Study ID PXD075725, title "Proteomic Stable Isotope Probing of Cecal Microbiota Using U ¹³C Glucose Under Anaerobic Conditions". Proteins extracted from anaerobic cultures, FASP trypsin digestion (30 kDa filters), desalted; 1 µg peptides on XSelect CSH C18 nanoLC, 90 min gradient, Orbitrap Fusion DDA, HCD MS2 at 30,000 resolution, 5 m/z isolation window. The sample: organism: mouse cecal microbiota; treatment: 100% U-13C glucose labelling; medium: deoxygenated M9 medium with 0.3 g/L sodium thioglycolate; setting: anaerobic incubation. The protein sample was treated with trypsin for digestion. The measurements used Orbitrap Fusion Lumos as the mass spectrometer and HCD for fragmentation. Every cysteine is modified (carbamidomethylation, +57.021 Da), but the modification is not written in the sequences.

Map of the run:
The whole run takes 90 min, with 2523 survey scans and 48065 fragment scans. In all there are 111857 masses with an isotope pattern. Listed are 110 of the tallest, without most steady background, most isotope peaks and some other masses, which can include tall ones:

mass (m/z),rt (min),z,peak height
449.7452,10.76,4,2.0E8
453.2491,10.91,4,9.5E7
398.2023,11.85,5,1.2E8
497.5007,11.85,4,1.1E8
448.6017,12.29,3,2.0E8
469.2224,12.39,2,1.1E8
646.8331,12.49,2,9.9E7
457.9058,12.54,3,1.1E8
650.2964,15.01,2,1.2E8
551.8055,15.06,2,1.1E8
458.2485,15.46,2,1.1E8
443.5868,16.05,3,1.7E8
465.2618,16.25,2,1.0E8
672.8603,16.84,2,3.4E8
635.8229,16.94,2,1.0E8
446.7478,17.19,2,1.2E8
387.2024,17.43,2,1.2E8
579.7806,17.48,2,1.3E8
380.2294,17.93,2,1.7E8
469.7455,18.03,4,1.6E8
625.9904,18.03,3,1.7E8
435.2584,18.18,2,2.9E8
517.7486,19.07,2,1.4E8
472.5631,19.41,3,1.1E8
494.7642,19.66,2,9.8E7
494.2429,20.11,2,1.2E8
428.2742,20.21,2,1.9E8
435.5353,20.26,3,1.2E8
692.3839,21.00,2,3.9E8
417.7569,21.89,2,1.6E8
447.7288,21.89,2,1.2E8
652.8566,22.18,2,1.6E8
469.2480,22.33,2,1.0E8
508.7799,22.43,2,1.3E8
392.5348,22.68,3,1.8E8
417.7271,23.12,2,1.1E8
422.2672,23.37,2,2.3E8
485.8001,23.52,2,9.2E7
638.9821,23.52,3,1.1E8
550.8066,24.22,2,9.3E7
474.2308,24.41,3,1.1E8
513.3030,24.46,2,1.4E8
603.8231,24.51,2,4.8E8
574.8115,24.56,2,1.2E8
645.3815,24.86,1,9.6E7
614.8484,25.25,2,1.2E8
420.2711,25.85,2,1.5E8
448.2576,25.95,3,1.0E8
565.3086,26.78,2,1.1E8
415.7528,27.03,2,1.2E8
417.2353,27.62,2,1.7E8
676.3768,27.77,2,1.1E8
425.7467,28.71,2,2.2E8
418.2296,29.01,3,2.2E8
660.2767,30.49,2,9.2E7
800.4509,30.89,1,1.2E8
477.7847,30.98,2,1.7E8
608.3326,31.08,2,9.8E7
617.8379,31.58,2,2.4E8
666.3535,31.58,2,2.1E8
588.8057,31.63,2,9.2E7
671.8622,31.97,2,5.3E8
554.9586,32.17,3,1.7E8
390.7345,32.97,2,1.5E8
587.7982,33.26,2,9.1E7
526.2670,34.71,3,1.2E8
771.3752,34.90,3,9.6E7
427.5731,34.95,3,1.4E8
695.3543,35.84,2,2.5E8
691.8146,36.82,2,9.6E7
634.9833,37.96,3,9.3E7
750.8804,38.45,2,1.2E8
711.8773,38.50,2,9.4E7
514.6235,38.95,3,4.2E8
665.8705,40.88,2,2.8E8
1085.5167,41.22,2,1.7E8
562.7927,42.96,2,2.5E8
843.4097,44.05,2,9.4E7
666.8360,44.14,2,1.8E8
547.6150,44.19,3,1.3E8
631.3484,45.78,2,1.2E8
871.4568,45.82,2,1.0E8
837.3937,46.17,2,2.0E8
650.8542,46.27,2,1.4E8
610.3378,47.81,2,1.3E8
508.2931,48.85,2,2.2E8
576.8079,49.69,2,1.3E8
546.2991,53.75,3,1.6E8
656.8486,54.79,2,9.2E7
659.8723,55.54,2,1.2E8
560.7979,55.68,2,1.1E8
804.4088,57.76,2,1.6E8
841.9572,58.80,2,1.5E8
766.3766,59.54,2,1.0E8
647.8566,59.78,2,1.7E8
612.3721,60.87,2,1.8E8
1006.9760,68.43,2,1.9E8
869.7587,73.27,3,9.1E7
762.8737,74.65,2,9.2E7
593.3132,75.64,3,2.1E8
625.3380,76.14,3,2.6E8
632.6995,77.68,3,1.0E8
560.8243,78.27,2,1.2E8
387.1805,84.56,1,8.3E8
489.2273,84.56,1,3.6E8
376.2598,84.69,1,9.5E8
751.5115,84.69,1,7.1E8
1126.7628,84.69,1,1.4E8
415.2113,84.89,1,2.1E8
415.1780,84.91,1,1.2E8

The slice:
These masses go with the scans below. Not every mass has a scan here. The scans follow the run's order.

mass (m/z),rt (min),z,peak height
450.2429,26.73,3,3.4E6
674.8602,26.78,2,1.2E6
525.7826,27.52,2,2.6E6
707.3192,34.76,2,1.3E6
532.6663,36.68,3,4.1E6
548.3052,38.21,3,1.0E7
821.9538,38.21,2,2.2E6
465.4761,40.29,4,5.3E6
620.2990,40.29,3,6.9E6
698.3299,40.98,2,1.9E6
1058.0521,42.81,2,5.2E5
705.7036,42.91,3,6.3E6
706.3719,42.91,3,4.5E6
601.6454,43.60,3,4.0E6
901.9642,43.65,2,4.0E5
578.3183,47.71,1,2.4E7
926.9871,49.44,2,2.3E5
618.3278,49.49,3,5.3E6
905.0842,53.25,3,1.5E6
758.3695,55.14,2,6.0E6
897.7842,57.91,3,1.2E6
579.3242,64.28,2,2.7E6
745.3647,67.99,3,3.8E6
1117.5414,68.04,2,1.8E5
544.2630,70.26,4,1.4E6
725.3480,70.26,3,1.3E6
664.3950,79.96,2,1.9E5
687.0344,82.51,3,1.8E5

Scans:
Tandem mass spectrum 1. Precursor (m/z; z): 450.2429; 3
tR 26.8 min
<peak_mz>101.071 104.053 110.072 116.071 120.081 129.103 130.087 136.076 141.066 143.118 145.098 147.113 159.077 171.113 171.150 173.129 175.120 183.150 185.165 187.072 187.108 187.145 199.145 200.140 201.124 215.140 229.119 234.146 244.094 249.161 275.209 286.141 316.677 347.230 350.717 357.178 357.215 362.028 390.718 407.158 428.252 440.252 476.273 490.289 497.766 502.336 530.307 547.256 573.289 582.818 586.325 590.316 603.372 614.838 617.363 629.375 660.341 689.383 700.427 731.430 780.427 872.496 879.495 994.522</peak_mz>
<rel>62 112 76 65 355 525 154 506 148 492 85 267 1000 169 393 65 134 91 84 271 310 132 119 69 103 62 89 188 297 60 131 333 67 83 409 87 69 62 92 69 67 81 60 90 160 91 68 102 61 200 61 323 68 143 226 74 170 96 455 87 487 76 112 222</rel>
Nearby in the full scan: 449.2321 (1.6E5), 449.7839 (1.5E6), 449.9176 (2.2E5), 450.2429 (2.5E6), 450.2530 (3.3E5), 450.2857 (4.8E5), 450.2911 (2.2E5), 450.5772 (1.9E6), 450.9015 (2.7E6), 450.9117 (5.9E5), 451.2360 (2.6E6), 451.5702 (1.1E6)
Peptide: MTKADIVNEISK 90%
Annotation: 147.113 -> y(1); 234.146 -> y(2); 347.230 -> y(3); 476.273 -> y(4); 590.316 -> y(5); 689.383 -> y(6); 547.256 -> b(5); 660.341 -> b(6); 129.103 -> y(1)-H2O; 130.087 -> y(1)-NH3; 573.289 -> y(5)-NH3; 104.053 -> imm. M
Probably co-isolated: DAGLDVYDQVKK/3 at m/z 450.90, with 187.072 -> b(2); 244.094 -> b(3); 275.209 -> y(2); 357.178 -> b(4); 502.336 -> y(4); 617.363 -> y(5); 780.427 -> y(6); 879.495 -> y(7); 994.522 -> y(8)

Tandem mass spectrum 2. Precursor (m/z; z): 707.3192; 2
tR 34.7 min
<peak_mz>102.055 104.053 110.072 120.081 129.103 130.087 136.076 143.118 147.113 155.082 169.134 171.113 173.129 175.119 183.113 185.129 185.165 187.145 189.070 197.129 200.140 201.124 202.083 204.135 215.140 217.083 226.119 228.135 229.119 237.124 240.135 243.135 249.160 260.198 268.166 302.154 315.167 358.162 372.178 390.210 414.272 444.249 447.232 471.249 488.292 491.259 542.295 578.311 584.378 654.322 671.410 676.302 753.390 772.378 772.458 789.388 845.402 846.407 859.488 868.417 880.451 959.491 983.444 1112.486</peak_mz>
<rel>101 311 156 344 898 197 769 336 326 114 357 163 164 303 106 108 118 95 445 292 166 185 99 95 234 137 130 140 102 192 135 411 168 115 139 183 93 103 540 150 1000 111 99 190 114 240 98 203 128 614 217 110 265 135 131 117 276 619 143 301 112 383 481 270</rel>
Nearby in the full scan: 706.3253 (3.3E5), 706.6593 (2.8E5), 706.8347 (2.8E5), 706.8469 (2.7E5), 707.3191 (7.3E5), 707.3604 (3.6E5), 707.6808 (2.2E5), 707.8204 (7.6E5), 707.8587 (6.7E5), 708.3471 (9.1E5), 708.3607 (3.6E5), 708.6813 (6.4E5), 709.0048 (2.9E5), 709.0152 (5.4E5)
Peptide: MGLEDDVYTGASR 99%
Annotation: 175.119 -> y(1); 390.210 -> y(4); 491.259 -> y(5); 654.322 -> y(6); 753.390 -> y(7); 868.417 -> y(8); 983.444 -> y(9); 1112.486 -> y(10); 189.070 -> b(2); 302.154 -> b(3); 358.162 -> int. LED; 102.055 -> imm. E; 104.053 -> imm. M; 136.076 -> imm. Y
Probably co-isolated: MGAPVIGLNDSGGAR/2 at m/z 707.86, with 447.232 -> y(5); 676.302 -> y(7); 789.388 -> y(8); 846.407 -> y(9); 959.491 -> y(10)

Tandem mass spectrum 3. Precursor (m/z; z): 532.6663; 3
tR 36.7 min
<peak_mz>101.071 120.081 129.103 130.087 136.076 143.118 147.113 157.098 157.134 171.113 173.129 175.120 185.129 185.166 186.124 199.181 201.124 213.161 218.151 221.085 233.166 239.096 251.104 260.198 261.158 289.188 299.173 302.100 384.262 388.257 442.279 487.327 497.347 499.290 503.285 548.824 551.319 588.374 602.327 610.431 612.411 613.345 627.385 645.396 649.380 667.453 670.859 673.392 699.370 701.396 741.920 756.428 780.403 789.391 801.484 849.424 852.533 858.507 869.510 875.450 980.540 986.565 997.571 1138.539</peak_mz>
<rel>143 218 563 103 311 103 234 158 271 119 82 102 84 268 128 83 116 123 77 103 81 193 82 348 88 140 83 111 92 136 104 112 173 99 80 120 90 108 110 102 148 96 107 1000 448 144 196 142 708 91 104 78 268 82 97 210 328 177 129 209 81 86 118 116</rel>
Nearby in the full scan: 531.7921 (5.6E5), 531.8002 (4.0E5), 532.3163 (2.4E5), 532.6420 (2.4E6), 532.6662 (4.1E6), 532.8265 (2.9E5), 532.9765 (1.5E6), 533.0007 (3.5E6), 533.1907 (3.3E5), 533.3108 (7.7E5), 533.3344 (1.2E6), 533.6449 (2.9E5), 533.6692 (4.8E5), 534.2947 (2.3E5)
Peptide: GKVVIIGAGGVGTVVAAK 99%
Annotation: 147.113 -> y(1); 218.151 -> y(2); 289.188 -> y(3); 388.257 -> y(4); 487.327 -> y(5); 588.374 -> y(6); 645.396 -> y(7); 801.484 -> y(9); 858.507 -> y(10); 986.565 -> y(12); 186.124 -> b(2); 384.262 -> b(4); 497.347 -> b(5); 610.431 -> b(6); 667.453 -> b(7); 852.533 -> b(10); 129.103 -> y(1)-H2O; 130.087 -> y(1)-NH3; 201.124 -> y(2)-NH3; 627.385 -> y(7)-H2O; 299.173 -> int. IGAG

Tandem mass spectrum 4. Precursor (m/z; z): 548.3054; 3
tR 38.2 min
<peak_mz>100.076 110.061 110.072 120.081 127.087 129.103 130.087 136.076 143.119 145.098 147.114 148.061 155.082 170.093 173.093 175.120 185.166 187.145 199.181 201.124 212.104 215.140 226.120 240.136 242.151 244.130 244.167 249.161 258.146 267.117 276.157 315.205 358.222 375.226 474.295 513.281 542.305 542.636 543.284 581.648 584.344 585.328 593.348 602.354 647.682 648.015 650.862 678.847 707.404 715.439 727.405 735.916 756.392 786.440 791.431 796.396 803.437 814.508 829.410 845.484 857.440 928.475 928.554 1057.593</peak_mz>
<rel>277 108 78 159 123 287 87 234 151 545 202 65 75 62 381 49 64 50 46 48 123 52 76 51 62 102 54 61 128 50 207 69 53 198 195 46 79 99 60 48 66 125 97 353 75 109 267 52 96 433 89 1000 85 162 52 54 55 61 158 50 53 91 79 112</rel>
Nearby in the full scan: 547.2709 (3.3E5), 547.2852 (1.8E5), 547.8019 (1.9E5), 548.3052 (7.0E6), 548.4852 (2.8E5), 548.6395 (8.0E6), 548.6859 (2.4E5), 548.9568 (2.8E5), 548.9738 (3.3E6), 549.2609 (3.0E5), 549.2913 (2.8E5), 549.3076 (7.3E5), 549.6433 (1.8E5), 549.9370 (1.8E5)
Peptide: ATGIDKENVLQVVEK 99%
Annotation: 147.114 -> y(1); 276.157 -> y(2); 375.226 -> y(3); 474.295 -> y(4); 602.354 -> y(5); 715.439 -> y(6); 358.222 -> y(6)++; 814.508 -> y(7); 928.554 -> y(8); 1057.593 -> y(9); 593.348 -> y(10)++; 650.862 -> y(11)++; 707.404 -> y(12)++; 735.916 -> y(13)++; 786.440 -> y(14)++; 173.093 -> b(2); 829.410 -> b(8); 928.475 -> b(9); 129.103 -> y(1)-H2O; 130.087 -> y(1)-NH3; 258.146 -> y(2)-H2O; 584.344 -> y(5)-H2O; 585.328 -> y(5)-NH3; 727.405 -> y(13)-NH3++; 155.082 -> b(2)-H2O; 212.104 -> b(3)-H2O; 145.098 -> a(2); 542.305 -> prec-H2O+++; 542.636 -> prec-NH3+++; 242.151 -> int. LQ; 244.130 -> int. DK

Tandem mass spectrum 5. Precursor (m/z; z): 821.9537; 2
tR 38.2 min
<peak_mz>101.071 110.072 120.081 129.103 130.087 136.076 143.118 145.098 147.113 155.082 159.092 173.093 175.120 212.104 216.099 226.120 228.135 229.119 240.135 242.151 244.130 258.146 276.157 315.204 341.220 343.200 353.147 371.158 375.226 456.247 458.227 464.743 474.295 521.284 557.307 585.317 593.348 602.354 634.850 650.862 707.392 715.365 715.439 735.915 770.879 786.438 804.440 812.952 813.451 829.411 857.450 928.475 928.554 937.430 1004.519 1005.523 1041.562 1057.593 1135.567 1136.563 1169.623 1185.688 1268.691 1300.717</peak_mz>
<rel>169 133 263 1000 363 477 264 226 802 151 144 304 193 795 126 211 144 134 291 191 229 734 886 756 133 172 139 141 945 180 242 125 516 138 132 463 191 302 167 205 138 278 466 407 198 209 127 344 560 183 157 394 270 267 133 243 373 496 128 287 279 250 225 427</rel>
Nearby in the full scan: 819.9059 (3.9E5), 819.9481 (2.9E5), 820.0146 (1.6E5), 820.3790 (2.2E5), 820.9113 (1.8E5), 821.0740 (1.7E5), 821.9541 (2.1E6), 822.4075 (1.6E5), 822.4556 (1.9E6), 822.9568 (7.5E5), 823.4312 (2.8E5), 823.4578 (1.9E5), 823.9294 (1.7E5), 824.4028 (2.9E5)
Same neutral mass as scan 4, in a different charge state and at about the same time. Recurring here: scan 4's y(5), y(6), y(8), y(9), y(10)++, y(11)++, y(13)++ and y(14)++.
Peptide: ATGIDKENVLQVVEK 99%
Annotation: 147.113 -> y(1); 276.157 -> y(2); 375.226 -> y(3); 474.295 -> y(4); 602.354 -> y(5); 715.439 -> y(6); 928.554 -> y(8); 1057.593 -> y(9); 1185.688 -> y(10); 593.348 -> y(10)++; 1300.717 -> y(11); 650.862 -> y(11)++; 735.915 -> y(13)++; 786.438 -> y(14)++; 173.093 -> b(2); 343.200 -> b(4); 458.227 -> b(5); 715.365 -> b(7); 829.411 -> b(8); 928.475 -> b(9); 464.743 -> b(9)++; 1041.562 -> b(10); 521.284 -> b(10)++; 1169.623 -> b(11); 585.317 -> b(11)++; 1268.691 -> b(12); 634.850 -> b(12)++; 129.103 -> y(1)-H2O; 130.087 -> y(1)-NH3; 258.146 -> y(2)-H2O; 155.082 -> b(2)-H2O; 212.104 -> b(3)-H2O; 145.098 -> a(2); 315.204 -> a(4); 812.952 -> prec-H2O++; 813.451 -> prec-NH3++; 228.135 -> int. QV; 229.119 -> int. ID; 242.151 -> int. LQ; 244.130 -> int. DK; 341.220 -> int. VLQ; 456.247 -> int. ENVL; 101.071 -> imm. Q

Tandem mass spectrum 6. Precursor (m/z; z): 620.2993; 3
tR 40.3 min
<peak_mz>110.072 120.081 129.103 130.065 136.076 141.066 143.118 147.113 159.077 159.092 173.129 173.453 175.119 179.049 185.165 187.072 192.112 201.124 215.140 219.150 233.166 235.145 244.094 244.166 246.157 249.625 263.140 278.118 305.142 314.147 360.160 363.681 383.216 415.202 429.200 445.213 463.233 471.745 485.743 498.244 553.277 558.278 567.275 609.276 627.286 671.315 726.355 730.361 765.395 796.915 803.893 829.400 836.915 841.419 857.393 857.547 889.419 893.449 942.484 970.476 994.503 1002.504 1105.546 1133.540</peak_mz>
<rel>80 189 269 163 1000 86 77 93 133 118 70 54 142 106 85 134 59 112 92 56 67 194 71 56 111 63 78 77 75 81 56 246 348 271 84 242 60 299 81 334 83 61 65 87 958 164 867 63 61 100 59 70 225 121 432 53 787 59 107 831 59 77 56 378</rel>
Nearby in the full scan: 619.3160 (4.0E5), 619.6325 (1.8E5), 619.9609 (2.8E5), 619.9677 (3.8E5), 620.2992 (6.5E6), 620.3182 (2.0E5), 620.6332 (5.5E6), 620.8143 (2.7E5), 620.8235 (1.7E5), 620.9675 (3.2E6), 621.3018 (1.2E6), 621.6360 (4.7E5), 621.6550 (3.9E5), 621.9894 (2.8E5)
Peptide: GENVRDWLYVEDHAR 99%
Annotation: 175.119 -> y(1); 246.157 -> y(2); 383.216 -> y(3); 192.112 -> y(3)++; 498.244 -> y(4); 249.625 -> y(4)++; 627.286 -> y(5); 314.147 -> y(5)++; 726.355 -> y(6); 363.681 -> y(6)++; 889.419 -> y(7); 445.213 -> y(7)++; 1002.504 -> y(8); 730.361 -> y(11)++; 836.915 -> y(13)++; 558.278 -> y(13)+++; 187.072 -> b(2); 671.315 -> b(6); 857.393 -> b(7); 429.200 -> b(7)++; 970.476 -> b(8); 485.743 -> b(8)++; 1133.540 -> b(9); 567.275 -> b(9)++; 609.276 -> y(5)-H2O; 305.142 -> y(5)-H2O++; 159.077 -> a(2); 829.400 -> a(7); 942.484 -> a(8); 1105.546 -> a(9); 235.145 -> int. YV-CO; 244.094 -> int. EN; 263.140 -> int. YV; 415.202 -> int. DWL; 463.233 -> int. WLY; 110.072 -> imm. H; 136.076 -> imm. Y; 159.092 -> imm. W

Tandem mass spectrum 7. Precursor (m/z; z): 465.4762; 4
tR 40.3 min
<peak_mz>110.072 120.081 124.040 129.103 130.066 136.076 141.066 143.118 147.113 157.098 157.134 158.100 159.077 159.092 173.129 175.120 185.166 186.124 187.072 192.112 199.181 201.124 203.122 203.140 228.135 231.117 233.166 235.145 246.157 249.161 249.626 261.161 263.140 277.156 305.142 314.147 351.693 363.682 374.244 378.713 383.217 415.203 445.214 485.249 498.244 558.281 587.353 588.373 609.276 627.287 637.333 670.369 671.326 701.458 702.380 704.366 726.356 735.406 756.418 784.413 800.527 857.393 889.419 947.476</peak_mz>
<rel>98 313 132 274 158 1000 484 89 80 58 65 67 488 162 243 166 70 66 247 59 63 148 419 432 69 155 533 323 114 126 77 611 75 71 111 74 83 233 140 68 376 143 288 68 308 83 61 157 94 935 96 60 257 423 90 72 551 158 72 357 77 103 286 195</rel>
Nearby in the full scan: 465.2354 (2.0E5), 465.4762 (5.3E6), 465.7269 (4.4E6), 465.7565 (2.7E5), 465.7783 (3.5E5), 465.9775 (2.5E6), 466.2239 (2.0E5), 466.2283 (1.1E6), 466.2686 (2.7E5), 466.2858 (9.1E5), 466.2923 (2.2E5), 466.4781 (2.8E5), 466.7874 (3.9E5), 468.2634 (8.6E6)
The same neutral mass as scan 6, in a different charge state and at about the same time. The peaks in common include scan 6's y(4)++, y(5), y(5)++, y(6), y(6)++, y(7), y(7)++ and y(13)+++.
Peptide: GENVRDWLYVEDHAR 99%
Annotation: 175.120 -> y(1); 246.157 -> y(2); 383.217 -> y(3); 192.112 -> y(3)++; 498.244 -> y(4); 249.626 -> y(4)++; 627.287 -> y(5); 314.147 -> y(5)++; 726.356 -> y(6); 363.682 -> y(6)++; 889.419 -> y(7); 445.214 -> y(7)++; 558.281 -> y(13)+++; 187.072 -> b(2); 857.393 -> b(7); 609.276 -> y(5)-H2O; 305.142 -> y(5)-H2O++; 159.077 -> a(2); 235.145 -> int. YV-CO; 249.161 -> int. LY-CO; 263.140 -> int. YV; 277.156 -> int. LY; 415.203 -> int. DWL; 485.249 -> int. NVRD; 110.072 -> imm. H; 136.076 -> imm. Y; 159.092 -> imm. W

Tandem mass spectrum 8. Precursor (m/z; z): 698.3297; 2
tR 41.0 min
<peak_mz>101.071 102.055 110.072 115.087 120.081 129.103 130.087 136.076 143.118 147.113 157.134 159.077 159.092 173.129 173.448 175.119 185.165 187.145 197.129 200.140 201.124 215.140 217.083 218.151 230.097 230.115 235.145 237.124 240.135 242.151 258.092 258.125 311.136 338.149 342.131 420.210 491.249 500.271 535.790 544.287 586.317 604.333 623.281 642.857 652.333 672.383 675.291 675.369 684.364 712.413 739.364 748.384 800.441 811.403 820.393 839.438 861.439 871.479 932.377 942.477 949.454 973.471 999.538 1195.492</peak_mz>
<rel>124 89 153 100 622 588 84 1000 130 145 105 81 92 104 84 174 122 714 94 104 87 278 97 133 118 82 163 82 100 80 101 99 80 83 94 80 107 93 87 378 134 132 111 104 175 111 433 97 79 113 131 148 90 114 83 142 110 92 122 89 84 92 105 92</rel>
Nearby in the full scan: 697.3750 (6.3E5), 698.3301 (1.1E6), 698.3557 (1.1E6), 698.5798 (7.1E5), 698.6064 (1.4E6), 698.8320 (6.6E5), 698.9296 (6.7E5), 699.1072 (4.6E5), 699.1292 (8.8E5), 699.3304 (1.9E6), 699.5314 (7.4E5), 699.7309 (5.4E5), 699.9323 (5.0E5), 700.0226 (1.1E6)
Peptide: unidentified

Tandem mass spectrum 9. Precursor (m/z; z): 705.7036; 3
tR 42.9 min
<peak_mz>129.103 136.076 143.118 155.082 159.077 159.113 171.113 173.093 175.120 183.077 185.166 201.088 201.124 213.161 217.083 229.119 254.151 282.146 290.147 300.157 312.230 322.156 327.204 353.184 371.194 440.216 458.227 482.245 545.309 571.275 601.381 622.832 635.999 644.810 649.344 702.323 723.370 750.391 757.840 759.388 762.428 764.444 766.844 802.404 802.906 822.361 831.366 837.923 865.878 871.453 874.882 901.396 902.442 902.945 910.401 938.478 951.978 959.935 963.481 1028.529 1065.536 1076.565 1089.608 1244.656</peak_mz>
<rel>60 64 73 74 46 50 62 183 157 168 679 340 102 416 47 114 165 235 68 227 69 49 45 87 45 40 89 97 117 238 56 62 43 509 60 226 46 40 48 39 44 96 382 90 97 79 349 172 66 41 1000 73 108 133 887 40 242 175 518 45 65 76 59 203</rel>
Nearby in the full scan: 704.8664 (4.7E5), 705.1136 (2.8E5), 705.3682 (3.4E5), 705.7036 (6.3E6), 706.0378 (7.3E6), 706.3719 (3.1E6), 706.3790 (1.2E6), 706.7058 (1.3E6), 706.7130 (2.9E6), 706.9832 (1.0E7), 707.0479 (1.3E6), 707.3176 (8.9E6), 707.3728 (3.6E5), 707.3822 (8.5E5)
Peptide: IVVEASASNPALPFEEKEGK 90%
Annotation: 963.481 -> y(8); 482.245 -> y(8)++; 1076.565 -> y(9); 1244.656 -> y(11); 622.832 -> y(11)++; 723.370 -> y(13)++; 802.404 -> y(15)++; 837.923 -> y(16)++; 902.442 -> y(17)++; 951.978 -> y(18)++; 213.161 -> b(2); 312.230 -> b(3); 871.453 -> b(9); 129.103 -> y(1)-H2O; 185.166 -> a(2); 282.146 -> int. VEA-H2O; 300.157 -> int. VEA; 802.906 -> y(15)++ iso1; 902.945 -> y(17)++ iso1

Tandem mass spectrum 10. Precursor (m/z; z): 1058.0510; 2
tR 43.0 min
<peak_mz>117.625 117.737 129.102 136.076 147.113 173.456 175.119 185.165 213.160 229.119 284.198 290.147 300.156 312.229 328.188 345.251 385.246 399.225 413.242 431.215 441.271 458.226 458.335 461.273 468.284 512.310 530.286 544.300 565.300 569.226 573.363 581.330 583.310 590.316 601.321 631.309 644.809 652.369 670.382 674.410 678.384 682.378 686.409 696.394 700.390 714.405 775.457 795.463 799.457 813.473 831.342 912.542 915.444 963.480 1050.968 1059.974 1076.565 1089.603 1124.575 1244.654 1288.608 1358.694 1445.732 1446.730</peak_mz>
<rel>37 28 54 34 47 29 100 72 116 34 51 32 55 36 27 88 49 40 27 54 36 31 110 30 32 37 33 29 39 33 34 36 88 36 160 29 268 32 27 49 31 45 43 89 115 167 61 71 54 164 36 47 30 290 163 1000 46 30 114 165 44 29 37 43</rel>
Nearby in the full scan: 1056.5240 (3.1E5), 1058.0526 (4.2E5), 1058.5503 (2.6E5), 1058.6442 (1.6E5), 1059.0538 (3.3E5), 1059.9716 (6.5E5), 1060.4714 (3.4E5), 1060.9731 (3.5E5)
Same neutral mass as scan 9, at another charge and at about the same time. Shared peaks include that scan's b(2), b(3), y(8), y(9) and y(11).
Peptide: IVVEASASNPALPFEEKEGK 99%
Annotation: 147.113 -> y(1); 461.273 -> y(4); 590.316 -> y(5); 963.480 -> y(8); 1076.565 -> y(9); 1244.654 -> y(11); 1358.694 -> y(12); 1445.732 -> y(13); 213.160 -> b(2); 312.229 -> b(3); 441.271 -> b(4); 512.310 -> b(5); 670.382 -> b(7); 129.102 -> y(1)-H2O; 565.300 -> y(10)-H2O++; 581.330 -> b(6)-H2O; 652.369 -> b(7)-H2O; 185.165 -> a(2); 300.156 -> int. VEA; 328.188 -> int. VVE; 399.225 -> int. VVEA; 631.309 -> int. PFEEK; 1446.730 -> y(13) iso1

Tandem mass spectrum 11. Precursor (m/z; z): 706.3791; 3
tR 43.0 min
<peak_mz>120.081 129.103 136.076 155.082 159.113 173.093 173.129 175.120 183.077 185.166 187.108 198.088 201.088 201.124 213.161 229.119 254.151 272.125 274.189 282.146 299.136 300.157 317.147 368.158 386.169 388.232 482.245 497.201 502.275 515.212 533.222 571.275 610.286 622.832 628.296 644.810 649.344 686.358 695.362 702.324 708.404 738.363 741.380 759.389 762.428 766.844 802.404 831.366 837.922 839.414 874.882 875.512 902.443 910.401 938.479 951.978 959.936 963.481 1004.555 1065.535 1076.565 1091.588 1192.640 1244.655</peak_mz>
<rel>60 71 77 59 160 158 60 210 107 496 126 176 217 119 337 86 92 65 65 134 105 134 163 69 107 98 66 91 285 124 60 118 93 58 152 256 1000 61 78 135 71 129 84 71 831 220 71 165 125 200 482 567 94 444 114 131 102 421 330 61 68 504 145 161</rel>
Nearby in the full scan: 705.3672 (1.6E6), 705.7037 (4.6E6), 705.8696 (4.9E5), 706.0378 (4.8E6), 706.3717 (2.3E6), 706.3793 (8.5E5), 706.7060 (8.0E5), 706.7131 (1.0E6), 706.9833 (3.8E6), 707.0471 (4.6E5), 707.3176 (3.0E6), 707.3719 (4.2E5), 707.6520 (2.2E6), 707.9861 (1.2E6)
Peptide: IVVEASASNPALPFEEKEGK as its M+2 isotope 90%
Annotation: 963.481 -> y(8); 482.245 -> y(8)++; 1076.565 -> y(9); 1244.655 -> y(11); 622.832 -> y(11)++; 802.404 -> y(15)++; 837.922 -> y(16)++; 902.443 -> y(17)++; 951.978 -> y(18)++; 213.161 -> b(2); 129.103 -> y(1)-H2O; 187.108 -> y(2)-NH3; 185.166 -> a(2); 282.146 -> int. VEA-H2O; 299.136 -> int. SNP; 300.157 -> int. VEA; 317.147 -> int. ASAS; 120.081 -> imm. F

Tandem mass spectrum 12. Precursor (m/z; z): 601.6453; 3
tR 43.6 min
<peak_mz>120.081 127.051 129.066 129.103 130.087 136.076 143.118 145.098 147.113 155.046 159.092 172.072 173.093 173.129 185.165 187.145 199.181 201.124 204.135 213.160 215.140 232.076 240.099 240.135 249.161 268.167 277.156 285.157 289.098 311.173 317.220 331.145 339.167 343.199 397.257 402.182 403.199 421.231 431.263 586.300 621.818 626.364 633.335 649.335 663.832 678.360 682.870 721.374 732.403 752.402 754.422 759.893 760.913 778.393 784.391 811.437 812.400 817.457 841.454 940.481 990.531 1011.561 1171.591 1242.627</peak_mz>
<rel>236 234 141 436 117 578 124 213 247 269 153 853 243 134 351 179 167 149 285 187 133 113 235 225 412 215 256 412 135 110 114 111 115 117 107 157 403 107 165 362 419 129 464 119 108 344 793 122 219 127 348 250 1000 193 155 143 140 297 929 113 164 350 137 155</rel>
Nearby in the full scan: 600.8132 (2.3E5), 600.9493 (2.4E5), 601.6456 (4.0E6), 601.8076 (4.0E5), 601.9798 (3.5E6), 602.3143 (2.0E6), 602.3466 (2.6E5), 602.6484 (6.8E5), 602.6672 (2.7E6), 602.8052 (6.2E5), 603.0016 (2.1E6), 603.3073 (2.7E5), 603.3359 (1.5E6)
Peptide: GNLYIACGISGATQHLK 99%
Annotation: 147.113 -> y(1); 397.257 -> y(3); 626.364 -> y(5); 754.422 -> y(7); 841.454 -> y(8); 421.231 -> y(8)++; 1011.561 -> y(10); 1171.591 -> y(11); 586.300 -> y(11)++; 1242.627 -> y(12); 621.818 -> y(12)++; 678.360 -> y(13)++; 759.893 -> y(14)++; 172.072 -> b(2); 285.157 -> b(3); 129.103 -> y(1)-H2O; 130.087 -> y(1)-NH3; 155.046 -> b(2)-NH3; 289.098 -> int. ACG; 331.145 -> int. CGI; 402.182 -> int. IACG; 136.076 -> imm. Y

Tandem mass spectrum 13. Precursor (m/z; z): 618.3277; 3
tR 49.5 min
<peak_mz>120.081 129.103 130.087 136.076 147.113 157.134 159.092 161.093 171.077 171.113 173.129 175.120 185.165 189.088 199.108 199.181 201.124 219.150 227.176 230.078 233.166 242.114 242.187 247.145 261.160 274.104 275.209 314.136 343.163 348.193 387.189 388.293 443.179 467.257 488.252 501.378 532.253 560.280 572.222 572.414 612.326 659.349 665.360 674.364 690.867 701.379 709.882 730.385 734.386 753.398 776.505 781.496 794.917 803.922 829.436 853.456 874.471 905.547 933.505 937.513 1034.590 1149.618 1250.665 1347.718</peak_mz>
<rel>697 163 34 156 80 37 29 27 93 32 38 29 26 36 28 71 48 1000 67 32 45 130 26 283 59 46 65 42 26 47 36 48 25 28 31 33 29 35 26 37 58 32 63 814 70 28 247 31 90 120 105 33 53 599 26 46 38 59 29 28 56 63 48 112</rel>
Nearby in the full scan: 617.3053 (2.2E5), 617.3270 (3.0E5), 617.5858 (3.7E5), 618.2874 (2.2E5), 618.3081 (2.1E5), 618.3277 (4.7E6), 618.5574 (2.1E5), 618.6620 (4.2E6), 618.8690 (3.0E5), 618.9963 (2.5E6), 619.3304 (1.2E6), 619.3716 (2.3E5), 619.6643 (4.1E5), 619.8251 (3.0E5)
Peptide: FVTSAPTDEEGFALLKK 99%
Annotation: 147.113 -> y(1); 275.209 -> y(2); 388.293 -> y(3); 501.378 -> y(4); 572.414 -> y(5); 776.505 -> y(7); 905.547 -> y(8); 1034.590 -> y(9); 1149.618 -> y(10); 1250.665 -> y(11); 1347.718 -> y(12); 674.364 -> y(12)++; 709.882 -> y(13)++; 753.398 -> y(14)++; 803.922 -> y(15)++; 853.456 -> y(16)++; 247.145 -> b(2); 348.193 -> b(3); 129.103 -> y(1)-H2O; 130.087 -> y(1)-NH3; 665.360 -> y(12)-H2O++; 794.917 -> y(15)-H2O++; 488.252 -> b(5)-H2O; 219.150 -> a(2); 612.326 -> prec-H2O+++; 161.093 -> int. TS-CO; 171.077 -> int. TS-H2O; 171.113 -> int. PT-CO; 173.129 -> int. VT-CO; 189.088 -> int. TS; 199.108 -> int. PT; 199.181 -> int. LL-CO; 201.124 -> int. VT; 227.176 -> int. LL; 242.187 -> int. LK; 314.136 -> int. PTD; 443.179 -> int. PTDE; 572.222 -> int. PTDEE; 120.081 -> imm. F

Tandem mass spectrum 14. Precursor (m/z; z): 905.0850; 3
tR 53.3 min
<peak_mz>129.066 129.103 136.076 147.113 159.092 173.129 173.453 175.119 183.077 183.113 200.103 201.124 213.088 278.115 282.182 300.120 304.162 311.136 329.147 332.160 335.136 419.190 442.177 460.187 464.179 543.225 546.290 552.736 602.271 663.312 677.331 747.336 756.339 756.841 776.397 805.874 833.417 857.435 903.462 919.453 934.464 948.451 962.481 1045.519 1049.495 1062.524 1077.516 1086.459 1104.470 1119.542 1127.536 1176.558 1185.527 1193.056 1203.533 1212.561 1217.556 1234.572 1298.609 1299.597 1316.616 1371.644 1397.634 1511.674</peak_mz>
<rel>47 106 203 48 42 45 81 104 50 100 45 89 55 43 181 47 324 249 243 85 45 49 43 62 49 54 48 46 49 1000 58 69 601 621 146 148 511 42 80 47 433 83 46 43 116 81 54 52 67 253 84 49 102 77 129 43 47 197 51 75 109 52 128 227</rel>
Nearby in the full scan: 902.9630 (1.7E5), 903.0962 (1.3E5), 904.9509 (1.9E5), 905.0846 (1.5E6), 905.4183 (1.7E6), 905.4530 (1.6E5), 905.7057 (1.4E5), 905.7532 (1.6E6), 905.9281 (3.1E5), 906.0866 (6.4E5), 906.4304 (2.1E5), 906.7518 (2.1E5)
Peptide: EAQMTDDGKQVLYDGQTGLPFDER 99%
Annotation: 175.119 -> y(1); 304.162 -> y(2); 419.190 -> y(3); 663.312 -> y(5); 332.160 -> y(5)++; 776.397 -> y(6); 833.417 -> y(7); 934.464 -> y(8); 1062.524 -> y(9); 1119.542 -> y(10); 1234.572 -> y(11); 1397.634 -> y(12); 1127.536 -> y(20)++; 1193.056 -> y(21)++; 329.147 -> b(3); 460.187 -> b(4); 1104.470 -> b(10); 552.736 -> b(10)++; 1203.533 -> b(11); 602.271 -> b(11)++; 1316.616 -> b(12); 1217.556 -> y(11)-NH3; 183.077 -> b(2)-H2O; 311.136 -> b(3)-H2O; 442.177 -> b(4)-H2O; 543.225 -> b(5)-H2O; 1086.459 -> b(10)-H2O; 1185.527 -> b(11)-H2O; 1298.609 -> b(12)-H2O; 1299.597 -> b(12)-NH3; 200.103 -> int. AQ; 464.179 -> int. YDGQ; 136.076 -> imm. Y

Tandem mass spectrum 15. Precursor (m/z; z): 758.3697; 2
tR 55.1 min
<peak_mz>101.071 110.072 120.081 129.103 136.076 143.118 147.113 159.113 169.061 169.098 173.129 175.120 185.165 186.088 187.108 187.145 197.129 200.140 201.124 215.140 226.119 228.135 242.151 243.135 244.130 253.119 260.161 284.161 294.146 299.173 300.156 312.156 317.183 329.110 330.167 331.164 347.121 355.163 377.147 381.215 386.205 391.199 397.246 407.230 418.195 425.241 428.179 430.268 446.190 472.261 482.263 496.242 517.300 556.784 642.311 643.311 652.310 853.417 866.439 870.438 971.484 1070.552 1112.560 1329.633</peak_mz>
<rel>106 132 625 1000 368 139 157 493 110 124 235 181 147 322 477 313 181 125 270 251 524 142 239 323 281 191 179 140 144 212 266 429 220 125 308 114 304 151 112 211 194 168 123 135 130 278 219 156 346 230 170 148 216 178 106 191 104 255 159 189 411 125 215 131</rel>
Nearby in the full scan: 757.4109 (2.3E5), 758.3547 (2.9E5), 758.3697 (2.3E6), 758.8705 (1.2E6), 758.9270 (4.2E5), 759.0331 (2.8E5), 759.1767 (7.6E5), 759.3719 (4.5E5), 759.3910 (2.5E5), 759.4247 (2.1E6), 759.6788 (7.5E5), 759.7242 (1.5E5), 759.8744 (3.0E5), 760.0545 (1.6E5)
Peptide: VSGSDVTLNFDKFS 99%
Annotation: 253.119 -> y(2); 381.215 -> y(3); 496.242 -> y(4); 643.311 -> y(5); 870.438 -> y(7); 971.484 -> y(8); 1070.552 -> y(9); 1329.633 -> y(12); 187.108 -> b(2); 244.130 -> b(3); 331.164 -> b(4); 446.190 -> b(5); 853.417 -> y(7)-NH3; 169.098 -> b(2)-H2O; 226.119 -> b(3)-H2O; 428.179 -> b(5)-H2O; 159.113 -> a(2); 418.195 -> a(5); 347.121 -> int. SGSD; 377.147 -> int. NFD; 391.199 -> int. FDK; 120.081 -> imm. F

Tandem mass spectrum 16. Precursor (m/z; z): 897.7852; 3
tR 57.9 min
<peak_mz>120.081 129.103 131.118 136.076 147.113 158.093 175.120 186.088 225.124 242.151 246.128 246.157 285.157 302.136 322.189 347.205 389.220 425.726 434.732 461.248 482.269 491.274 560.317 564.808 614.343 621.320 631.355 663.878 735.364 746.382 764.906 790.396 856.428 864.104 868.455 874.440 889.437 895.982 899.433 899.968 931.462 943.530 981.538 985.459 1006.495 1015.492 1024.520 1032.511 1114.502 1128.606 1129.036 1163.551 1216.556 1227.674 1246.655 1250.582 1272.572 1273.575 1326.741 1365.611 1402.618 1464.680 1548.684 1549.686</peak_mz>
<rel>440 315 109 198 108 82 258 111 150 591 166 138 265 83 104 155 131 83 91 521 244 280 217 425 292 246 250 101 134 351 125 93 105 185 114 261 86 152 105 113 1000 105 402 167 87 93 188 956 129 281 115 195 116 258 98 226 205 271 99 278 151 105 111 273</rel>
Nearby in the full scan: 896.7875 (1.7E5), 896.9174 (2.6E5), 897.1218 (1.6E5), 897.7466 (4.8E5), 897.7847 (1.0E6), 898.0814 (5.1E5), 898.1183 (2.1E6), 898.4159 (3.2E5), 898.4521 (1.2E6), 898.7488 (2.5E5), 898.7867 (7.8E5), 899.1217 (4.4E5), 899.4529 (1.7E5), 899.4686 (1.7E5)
Peptide: NAVKPQETLFVVDSMTGQDAVNTAR 99%
Annotation: 175.120 -> y(1); 246.157 -> y(2); 347.205 -> y(3); 461.248 -> y(4); 560.317 -> y(5); 631.355 -> y(6); 746.382 -> y(7); 874.440 -> y(8); 931.462 -> y(9); 1032.511 -> y(10); 1163.551 -> y(11); 1250.582 -> y(12); 1365.611 -> y(13); 1464.680 -> y(14); 186.088 -> b(2); 285.157 -> b(3); 868.455 -> b(8); 434.732 -> b(8)++; 981.538 -> b(9); 491.274 -> b(9)++; 1128.606 -> b(10); 564.808 -> b(10)++; 1227.674 -> b(11); 614.343 -> b(11)++; 1326.741 -> b(12); 663.878 -> b(12)++; 764.906 -> b(14)++; 856.428 -> y(8)-H2O; 1015.492 -> y(10)-NH3; 425.726 -> b(8)-H2O++; 482.269 -> b(9)-H2O++; 158.093 -> a(2); 302.136 -> int. VDS; 120.081 -> imm. F

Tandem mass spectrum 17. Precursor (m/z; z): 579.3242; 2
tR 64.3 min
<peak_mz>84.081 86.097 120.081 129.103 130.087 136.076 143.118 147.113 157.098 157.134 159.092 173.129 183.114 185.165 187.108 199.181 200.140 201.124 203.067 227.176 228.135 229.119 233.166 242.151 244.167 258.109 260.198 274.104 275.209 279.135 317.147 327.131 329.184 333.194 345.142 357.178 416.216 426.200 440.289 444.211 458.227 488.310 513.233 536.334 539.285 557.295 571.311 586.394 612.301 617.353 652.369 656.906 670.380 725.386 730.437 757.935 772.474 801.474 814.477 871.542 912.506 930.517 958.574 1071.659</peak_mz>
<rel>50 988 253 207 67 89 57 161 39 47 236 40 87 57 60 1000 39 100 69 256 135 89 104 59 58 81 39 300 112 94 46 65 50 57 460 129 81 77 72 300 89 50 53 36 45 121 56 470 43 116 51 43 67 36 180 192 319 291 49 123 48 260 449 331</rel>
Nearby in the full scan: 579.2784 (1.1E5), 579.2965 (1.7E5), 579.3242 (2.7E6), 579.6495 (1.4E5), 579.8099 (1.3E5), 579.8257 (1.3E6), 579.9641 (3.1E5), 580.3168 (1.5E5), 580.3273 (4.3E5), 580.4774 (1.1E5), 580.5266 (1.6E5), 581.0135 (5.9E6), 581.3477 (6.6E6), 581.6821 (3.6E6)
Peptide: AGVEALEDLIK 99%
Annotation: 147.113 -> y(1); 260.198 -> y(2); 488.310 -> y(4); 617.353 -> y(5); 730.437 -> y(6); 801.474 -> y(7); 930.517 -> y(8); 228.135 -> b(3); 357.178 -> b(4); 129.103 -> y(1)-H2O; 130.087 -> y(1)-NH3; 912.506 -> y(8)-H2O; 200.140 -> a(3); 329.184 -> a(4); 84.081 -> imm. K-NH3; 86.097 -> imm. L/I

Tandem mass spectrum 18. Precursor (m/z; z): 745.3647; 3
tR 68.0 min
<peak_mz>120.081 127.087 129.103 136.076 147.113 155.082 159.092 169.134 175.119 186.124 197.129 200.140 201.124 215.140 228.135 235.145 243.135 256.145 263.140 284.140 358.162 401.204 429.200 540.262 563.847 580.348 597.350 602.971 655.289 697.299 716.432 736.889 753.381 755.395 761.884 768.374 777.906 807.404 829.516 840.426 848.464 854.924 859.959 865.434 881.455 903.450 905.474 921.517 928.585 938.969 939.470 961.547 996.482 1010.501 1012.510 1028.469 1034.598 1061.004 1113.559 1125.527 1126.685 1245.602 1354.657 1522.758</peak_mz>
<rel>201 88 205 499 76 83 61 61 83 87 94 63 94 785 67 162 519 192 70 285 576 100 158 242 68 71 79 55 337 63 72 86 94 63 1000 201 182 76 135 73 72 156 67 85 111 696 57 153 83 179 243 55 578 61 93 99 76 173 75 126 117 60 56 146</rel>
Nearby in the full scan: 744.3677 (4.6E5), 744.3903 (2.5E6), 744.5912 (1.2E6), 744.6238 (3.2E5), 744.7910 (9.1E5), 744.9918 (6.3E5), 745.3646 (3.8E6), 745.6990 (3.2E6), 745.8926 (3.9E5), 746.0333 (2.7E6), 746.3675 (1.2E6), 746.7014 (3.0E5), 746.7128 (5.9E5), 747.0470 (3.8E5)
Peptide: LEDAPWPATKDELIDYAMR 99%
Annotation: 175.119 -> y(1); 540.262 -> y(4); 655.289 -> y(5); 768.374 -> y(6); 881.455 -> y(7); 1010.501 -> y(8); 1125.527 -> y(9); 1522.758 -> y(13); 761.884 -> y(13)++; 854.924 -> y(14)++; 903.450 -> y(15)++; 938.969 -> y(16)++; 996.482 -> y(17)++; 1061.004 -> y(18)++; 243.135 -> b(2); 358.162 -> b(3); 429.200 -> b(4); 215.140 -> a(2); 401.204 -> a(4); 256.145 -> int. PW-CO; 284.140 -> int. PW; 136.076 -> imm. Y; 159.092 -> imm. W; 939.470 -> y(16)++ iso1
Probably co-isolated: GPLGAALLNNLYVYNGAEHGHEANNPTVIDINKVK/5 at m/z 743.99, with 147.113 -> y(1); 155.082 -> b(2); 580.348 -> b(7); 716.432 -> y(6); 829.516 -> y(7); 921.517 -> b(10); 928.585 -> y(8); 1034.598 -> b(11); 1126.685 -> y(10)

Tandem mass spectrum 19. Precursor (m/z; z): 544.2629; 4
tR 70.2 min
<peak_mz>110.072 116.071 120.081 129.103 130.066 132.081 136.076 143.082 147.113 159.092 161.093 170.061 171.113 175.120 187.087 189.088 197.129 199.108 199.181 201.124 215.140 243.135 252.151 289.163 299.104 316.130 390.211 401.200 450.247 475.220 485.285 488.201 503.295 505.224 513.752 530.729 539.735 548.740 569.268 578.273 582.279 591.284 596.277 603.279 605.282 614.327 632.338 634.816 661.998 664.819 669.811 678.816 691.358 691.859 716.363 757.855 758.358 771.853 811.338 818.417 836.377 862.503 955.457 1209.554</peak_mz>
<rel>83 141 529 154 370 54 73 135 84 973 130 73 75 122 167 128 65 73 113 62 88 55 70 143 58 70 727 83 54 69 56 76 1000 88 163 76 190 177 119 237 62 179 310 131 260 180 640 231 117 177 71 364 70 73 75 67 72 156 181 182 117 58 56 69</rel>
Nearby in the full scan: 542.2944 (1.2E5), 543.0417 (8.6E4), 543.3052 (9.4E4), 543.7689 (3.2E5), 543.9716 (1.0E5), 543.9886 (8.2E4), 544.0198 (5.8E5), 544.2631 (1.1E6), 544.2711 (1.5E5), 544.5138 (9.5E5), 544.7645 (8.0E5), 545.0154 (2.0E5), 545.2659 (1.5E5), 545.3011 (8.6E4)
Peptide: KDEDWHPTSIFWELTNR 99%
Annotation: 175.120 -> y(1); 289.163 -> y(2); 390.211 -> y(3); 503.295 -> y(4); 252.151 -> y(4)++; 632.338 -> y(5); 818.417 -> y(6); 187.087 -> b(3)++; 488.201 -> b(4); 811.338 -> b(6); 505.224 -> b(8)++; 548.740 -> b(9)++; 1209.554 -> b(10); 605.282 -> b(10)++; 678.816 -> b(11)++; 771.853 -> b(12)++; 836.377 -> b(13)++; 485.285 -> y(4)-H2O; 614.327 -> y(5)-H2O; 401.200 -> y(6)-NH3++; 539.735 -> b(9)-H2O++; 596.277 -> b(10)-H2O++; 669.811 -> b(11)-H2O++; 161.093 -> int. TS-CO; 171.113 -> int. PT-CO; 189.088 -> int. TS; 197.129 -> int. LT-H2O; 199.108 -> int. PT; 201.124 -> int. SI; 215.140 -> int. LT; 243.135 -> int. EL; 316.130 -> int. WE; 110.072 -> imm. H; 120.081 -> imm. F; 159.092 -> imm. W

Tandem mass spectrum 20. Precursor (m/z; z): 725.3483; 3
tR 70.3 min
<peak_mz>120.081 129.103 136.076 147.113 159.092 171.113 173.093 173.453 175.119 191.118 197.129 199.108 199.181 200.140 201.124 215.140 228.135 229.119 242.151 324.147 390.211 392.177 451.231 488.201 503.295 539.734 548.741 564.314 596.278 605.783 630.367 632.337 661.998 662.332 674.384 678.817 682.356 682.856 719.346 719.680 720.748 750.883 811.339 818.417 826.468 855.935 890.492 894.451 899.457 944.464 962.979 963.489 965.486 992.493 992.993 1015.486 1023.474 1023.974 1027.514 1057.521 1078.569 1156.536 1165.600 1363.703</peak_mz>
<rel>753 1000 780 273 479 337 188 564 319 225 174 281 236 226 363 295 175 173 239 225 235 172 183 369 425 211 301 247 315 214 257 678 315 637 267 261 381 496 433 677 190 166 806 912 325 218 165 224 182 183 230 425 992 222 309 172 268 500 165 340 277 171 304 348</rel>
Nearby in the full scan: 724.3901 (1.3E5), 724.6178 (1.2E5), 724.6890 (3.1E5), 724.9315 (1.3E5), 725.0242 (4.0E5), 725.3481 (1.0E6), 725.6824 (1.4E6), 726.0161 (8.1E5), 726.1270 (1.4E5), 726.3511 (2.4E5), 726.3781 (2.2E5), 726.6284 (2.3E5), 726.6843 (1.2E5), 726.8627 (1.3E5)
Same neutral mass as scan 19, at another charge and at about the same time. The peaks in common include scan 19's b(6), b(9)++, b(11)++, y(1), y(3), y(4), y(5) and y(6).
Peptide: KDEDWHPTSIFWELTNR 99%
Annotation: 175.119 -> y(1); 390.211 -> y(3); 503.295 -> y(4); 632.337 -> y(5); 818.417 -> y(6); 965.486 -> y(7); 1078.569 -> y(8); 1165.600 -> y(9); 1363.703 -> y(11); 682.356 -> y(11)++; 750.883 -> y(12)++; 1023.474 -> y(16)++; 488.201 -> b(4); 811.339 -> b(6); 548.741 -> b(9)++; 678.817 -> b(11)++; 539.734 -> b(9)-H2O++; 596.278 -> b(10)-H2O++; 719.346 -> prec-H2O+++; 719.680 -> prec-NH3+++; 171.113 -> int. PT-CO; 197.129 -> int. LT-H2O; 199.108 -> int. PT; 201.124 -> int. SI; 215.140 -> int. LT; 324.147 -> int. WH; 120.081 -> imm. F; 159.092 -> imm. W; 682.856 -> y(11)++ iso1; 1023.974 -> y(16)++ iso1

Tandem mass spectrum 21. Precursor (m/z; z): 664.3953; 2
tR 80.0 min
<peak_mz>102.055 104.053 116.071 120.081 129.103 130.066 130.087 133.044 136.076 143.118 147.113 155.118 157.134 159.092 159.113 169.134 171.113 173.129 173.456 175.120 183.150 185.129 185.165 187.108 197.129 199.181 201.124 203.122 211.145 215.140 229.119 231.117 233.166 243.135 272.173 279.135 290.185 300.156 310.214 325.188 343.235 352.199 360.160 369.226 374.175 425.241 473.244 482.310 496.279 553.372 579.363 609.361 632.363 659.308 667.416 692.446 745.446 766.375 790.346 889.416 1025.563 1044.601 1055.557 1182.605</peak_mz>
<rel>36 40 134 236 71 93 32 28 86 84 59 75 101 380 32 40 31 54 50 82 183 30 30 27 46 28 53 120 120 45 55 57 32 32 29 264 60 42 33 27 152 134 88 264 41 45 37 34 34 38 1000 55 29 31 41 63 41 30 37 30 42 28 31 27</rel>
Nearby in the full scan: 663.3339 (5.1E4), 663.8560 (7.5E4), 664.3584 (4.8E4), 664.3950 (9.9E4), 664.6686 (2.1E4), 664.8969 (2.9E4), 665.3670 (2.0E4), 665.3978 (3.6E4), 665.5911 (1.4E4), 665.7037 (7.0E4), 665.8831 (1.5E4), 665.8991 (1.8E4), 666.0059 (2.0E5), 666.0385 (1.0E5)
Peptide: GIIDAILDGSILK 90%
Annotation: 147.113 -> y(1); 632.363 -> y(6); 745.446 -> y(7); 1044.601 -> y(10); 171.113 -> b(2); 129.103 -> y(1)-H2O; 130.087 -> y(1)-NH3; 143.118 -> a(2)

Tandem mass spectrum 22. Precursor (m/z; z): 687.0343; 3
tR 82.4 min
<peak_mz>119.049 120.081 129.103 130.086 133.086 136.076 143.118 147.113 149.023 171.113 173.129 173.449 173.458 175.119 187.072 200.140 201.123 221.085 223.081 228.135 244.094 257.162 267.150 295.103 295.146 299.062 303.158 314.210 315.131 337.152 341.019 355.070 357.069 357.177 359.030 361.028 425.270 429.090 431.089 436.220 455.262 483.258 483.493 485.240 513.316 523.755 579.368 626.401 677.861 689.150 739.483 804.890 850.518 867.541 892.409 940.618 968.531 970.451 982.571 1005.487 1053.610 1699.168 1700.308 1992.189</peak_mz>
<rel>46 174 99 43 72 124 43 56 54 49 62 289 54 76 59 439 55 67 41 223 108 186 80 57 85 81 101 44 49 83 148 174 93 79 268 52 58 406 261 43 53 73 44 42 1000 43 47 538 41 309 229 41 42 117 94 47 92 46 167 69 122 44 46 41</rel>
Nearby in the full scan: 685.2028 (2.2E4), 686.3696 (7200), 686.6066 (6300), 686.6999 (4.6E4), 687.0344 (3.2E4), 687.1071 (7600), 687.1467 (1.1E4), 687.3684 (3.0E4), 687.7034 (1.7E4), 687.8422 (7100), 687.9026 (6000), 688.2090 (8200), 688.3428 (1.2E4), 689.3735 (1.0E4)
Peptide: none found

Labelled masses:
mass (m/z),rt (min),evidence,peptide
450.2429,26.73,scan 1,MTKADIVNEISK
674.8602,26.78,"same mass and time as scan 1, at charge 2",MTKADIVNEISK
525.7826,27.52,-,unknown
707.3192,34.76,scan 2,MGLEDDVYTGASR
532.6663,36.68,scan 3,GKVVIIGAGGVGTVVAAK
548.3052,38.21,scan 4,ATGIDKENVLQVVEK
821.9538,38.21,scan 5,ATGIDKENVLQVVEK
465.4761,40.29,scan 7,GENVRDWLYVEDHAR
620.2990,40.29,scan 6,GENVRDWLYVEDHAR
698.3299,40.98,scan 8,unknown
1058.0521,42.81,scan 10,IVVEASASNPALPFEEKEGK
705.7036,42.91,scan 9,IVVEASASNPALPFEEKEGK
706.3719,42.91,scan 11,IVVEASASNPALPFEEKEGK as its M+2 isotope
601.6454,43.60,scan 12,GNLYIACGISGATQHLK
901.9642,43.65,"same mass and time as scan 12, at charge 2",GNLYIACGISGATQHLK
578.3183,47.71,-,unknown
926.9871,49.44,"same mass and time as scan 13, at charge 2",FVTSAPTDEEGFALLKK
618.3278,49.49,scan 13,FVTSAPTDEEGFALLKK
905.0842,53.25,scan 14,EAQMTDDGKQVLYDGQTGLPFDER
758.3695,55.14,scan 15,VSGSDVTLNFDKFS
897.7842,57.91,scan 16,NAVKPQETLFVVDSMTGQDAVNTAR
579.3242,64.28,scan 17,AGVEALEDLIK
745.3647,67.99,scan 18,LEDAPWPATKDELIDYAMR
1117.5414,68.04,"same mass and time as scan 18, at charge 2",LEDAPWPATKDELIDYAMR
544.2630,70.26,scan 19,KDEDWHPTSIFWELTNR
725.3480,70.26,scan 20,KDEDWHPTSIFWELTNR
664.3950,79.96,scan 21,GIIDAILDGSILK
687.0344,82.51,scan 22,unknown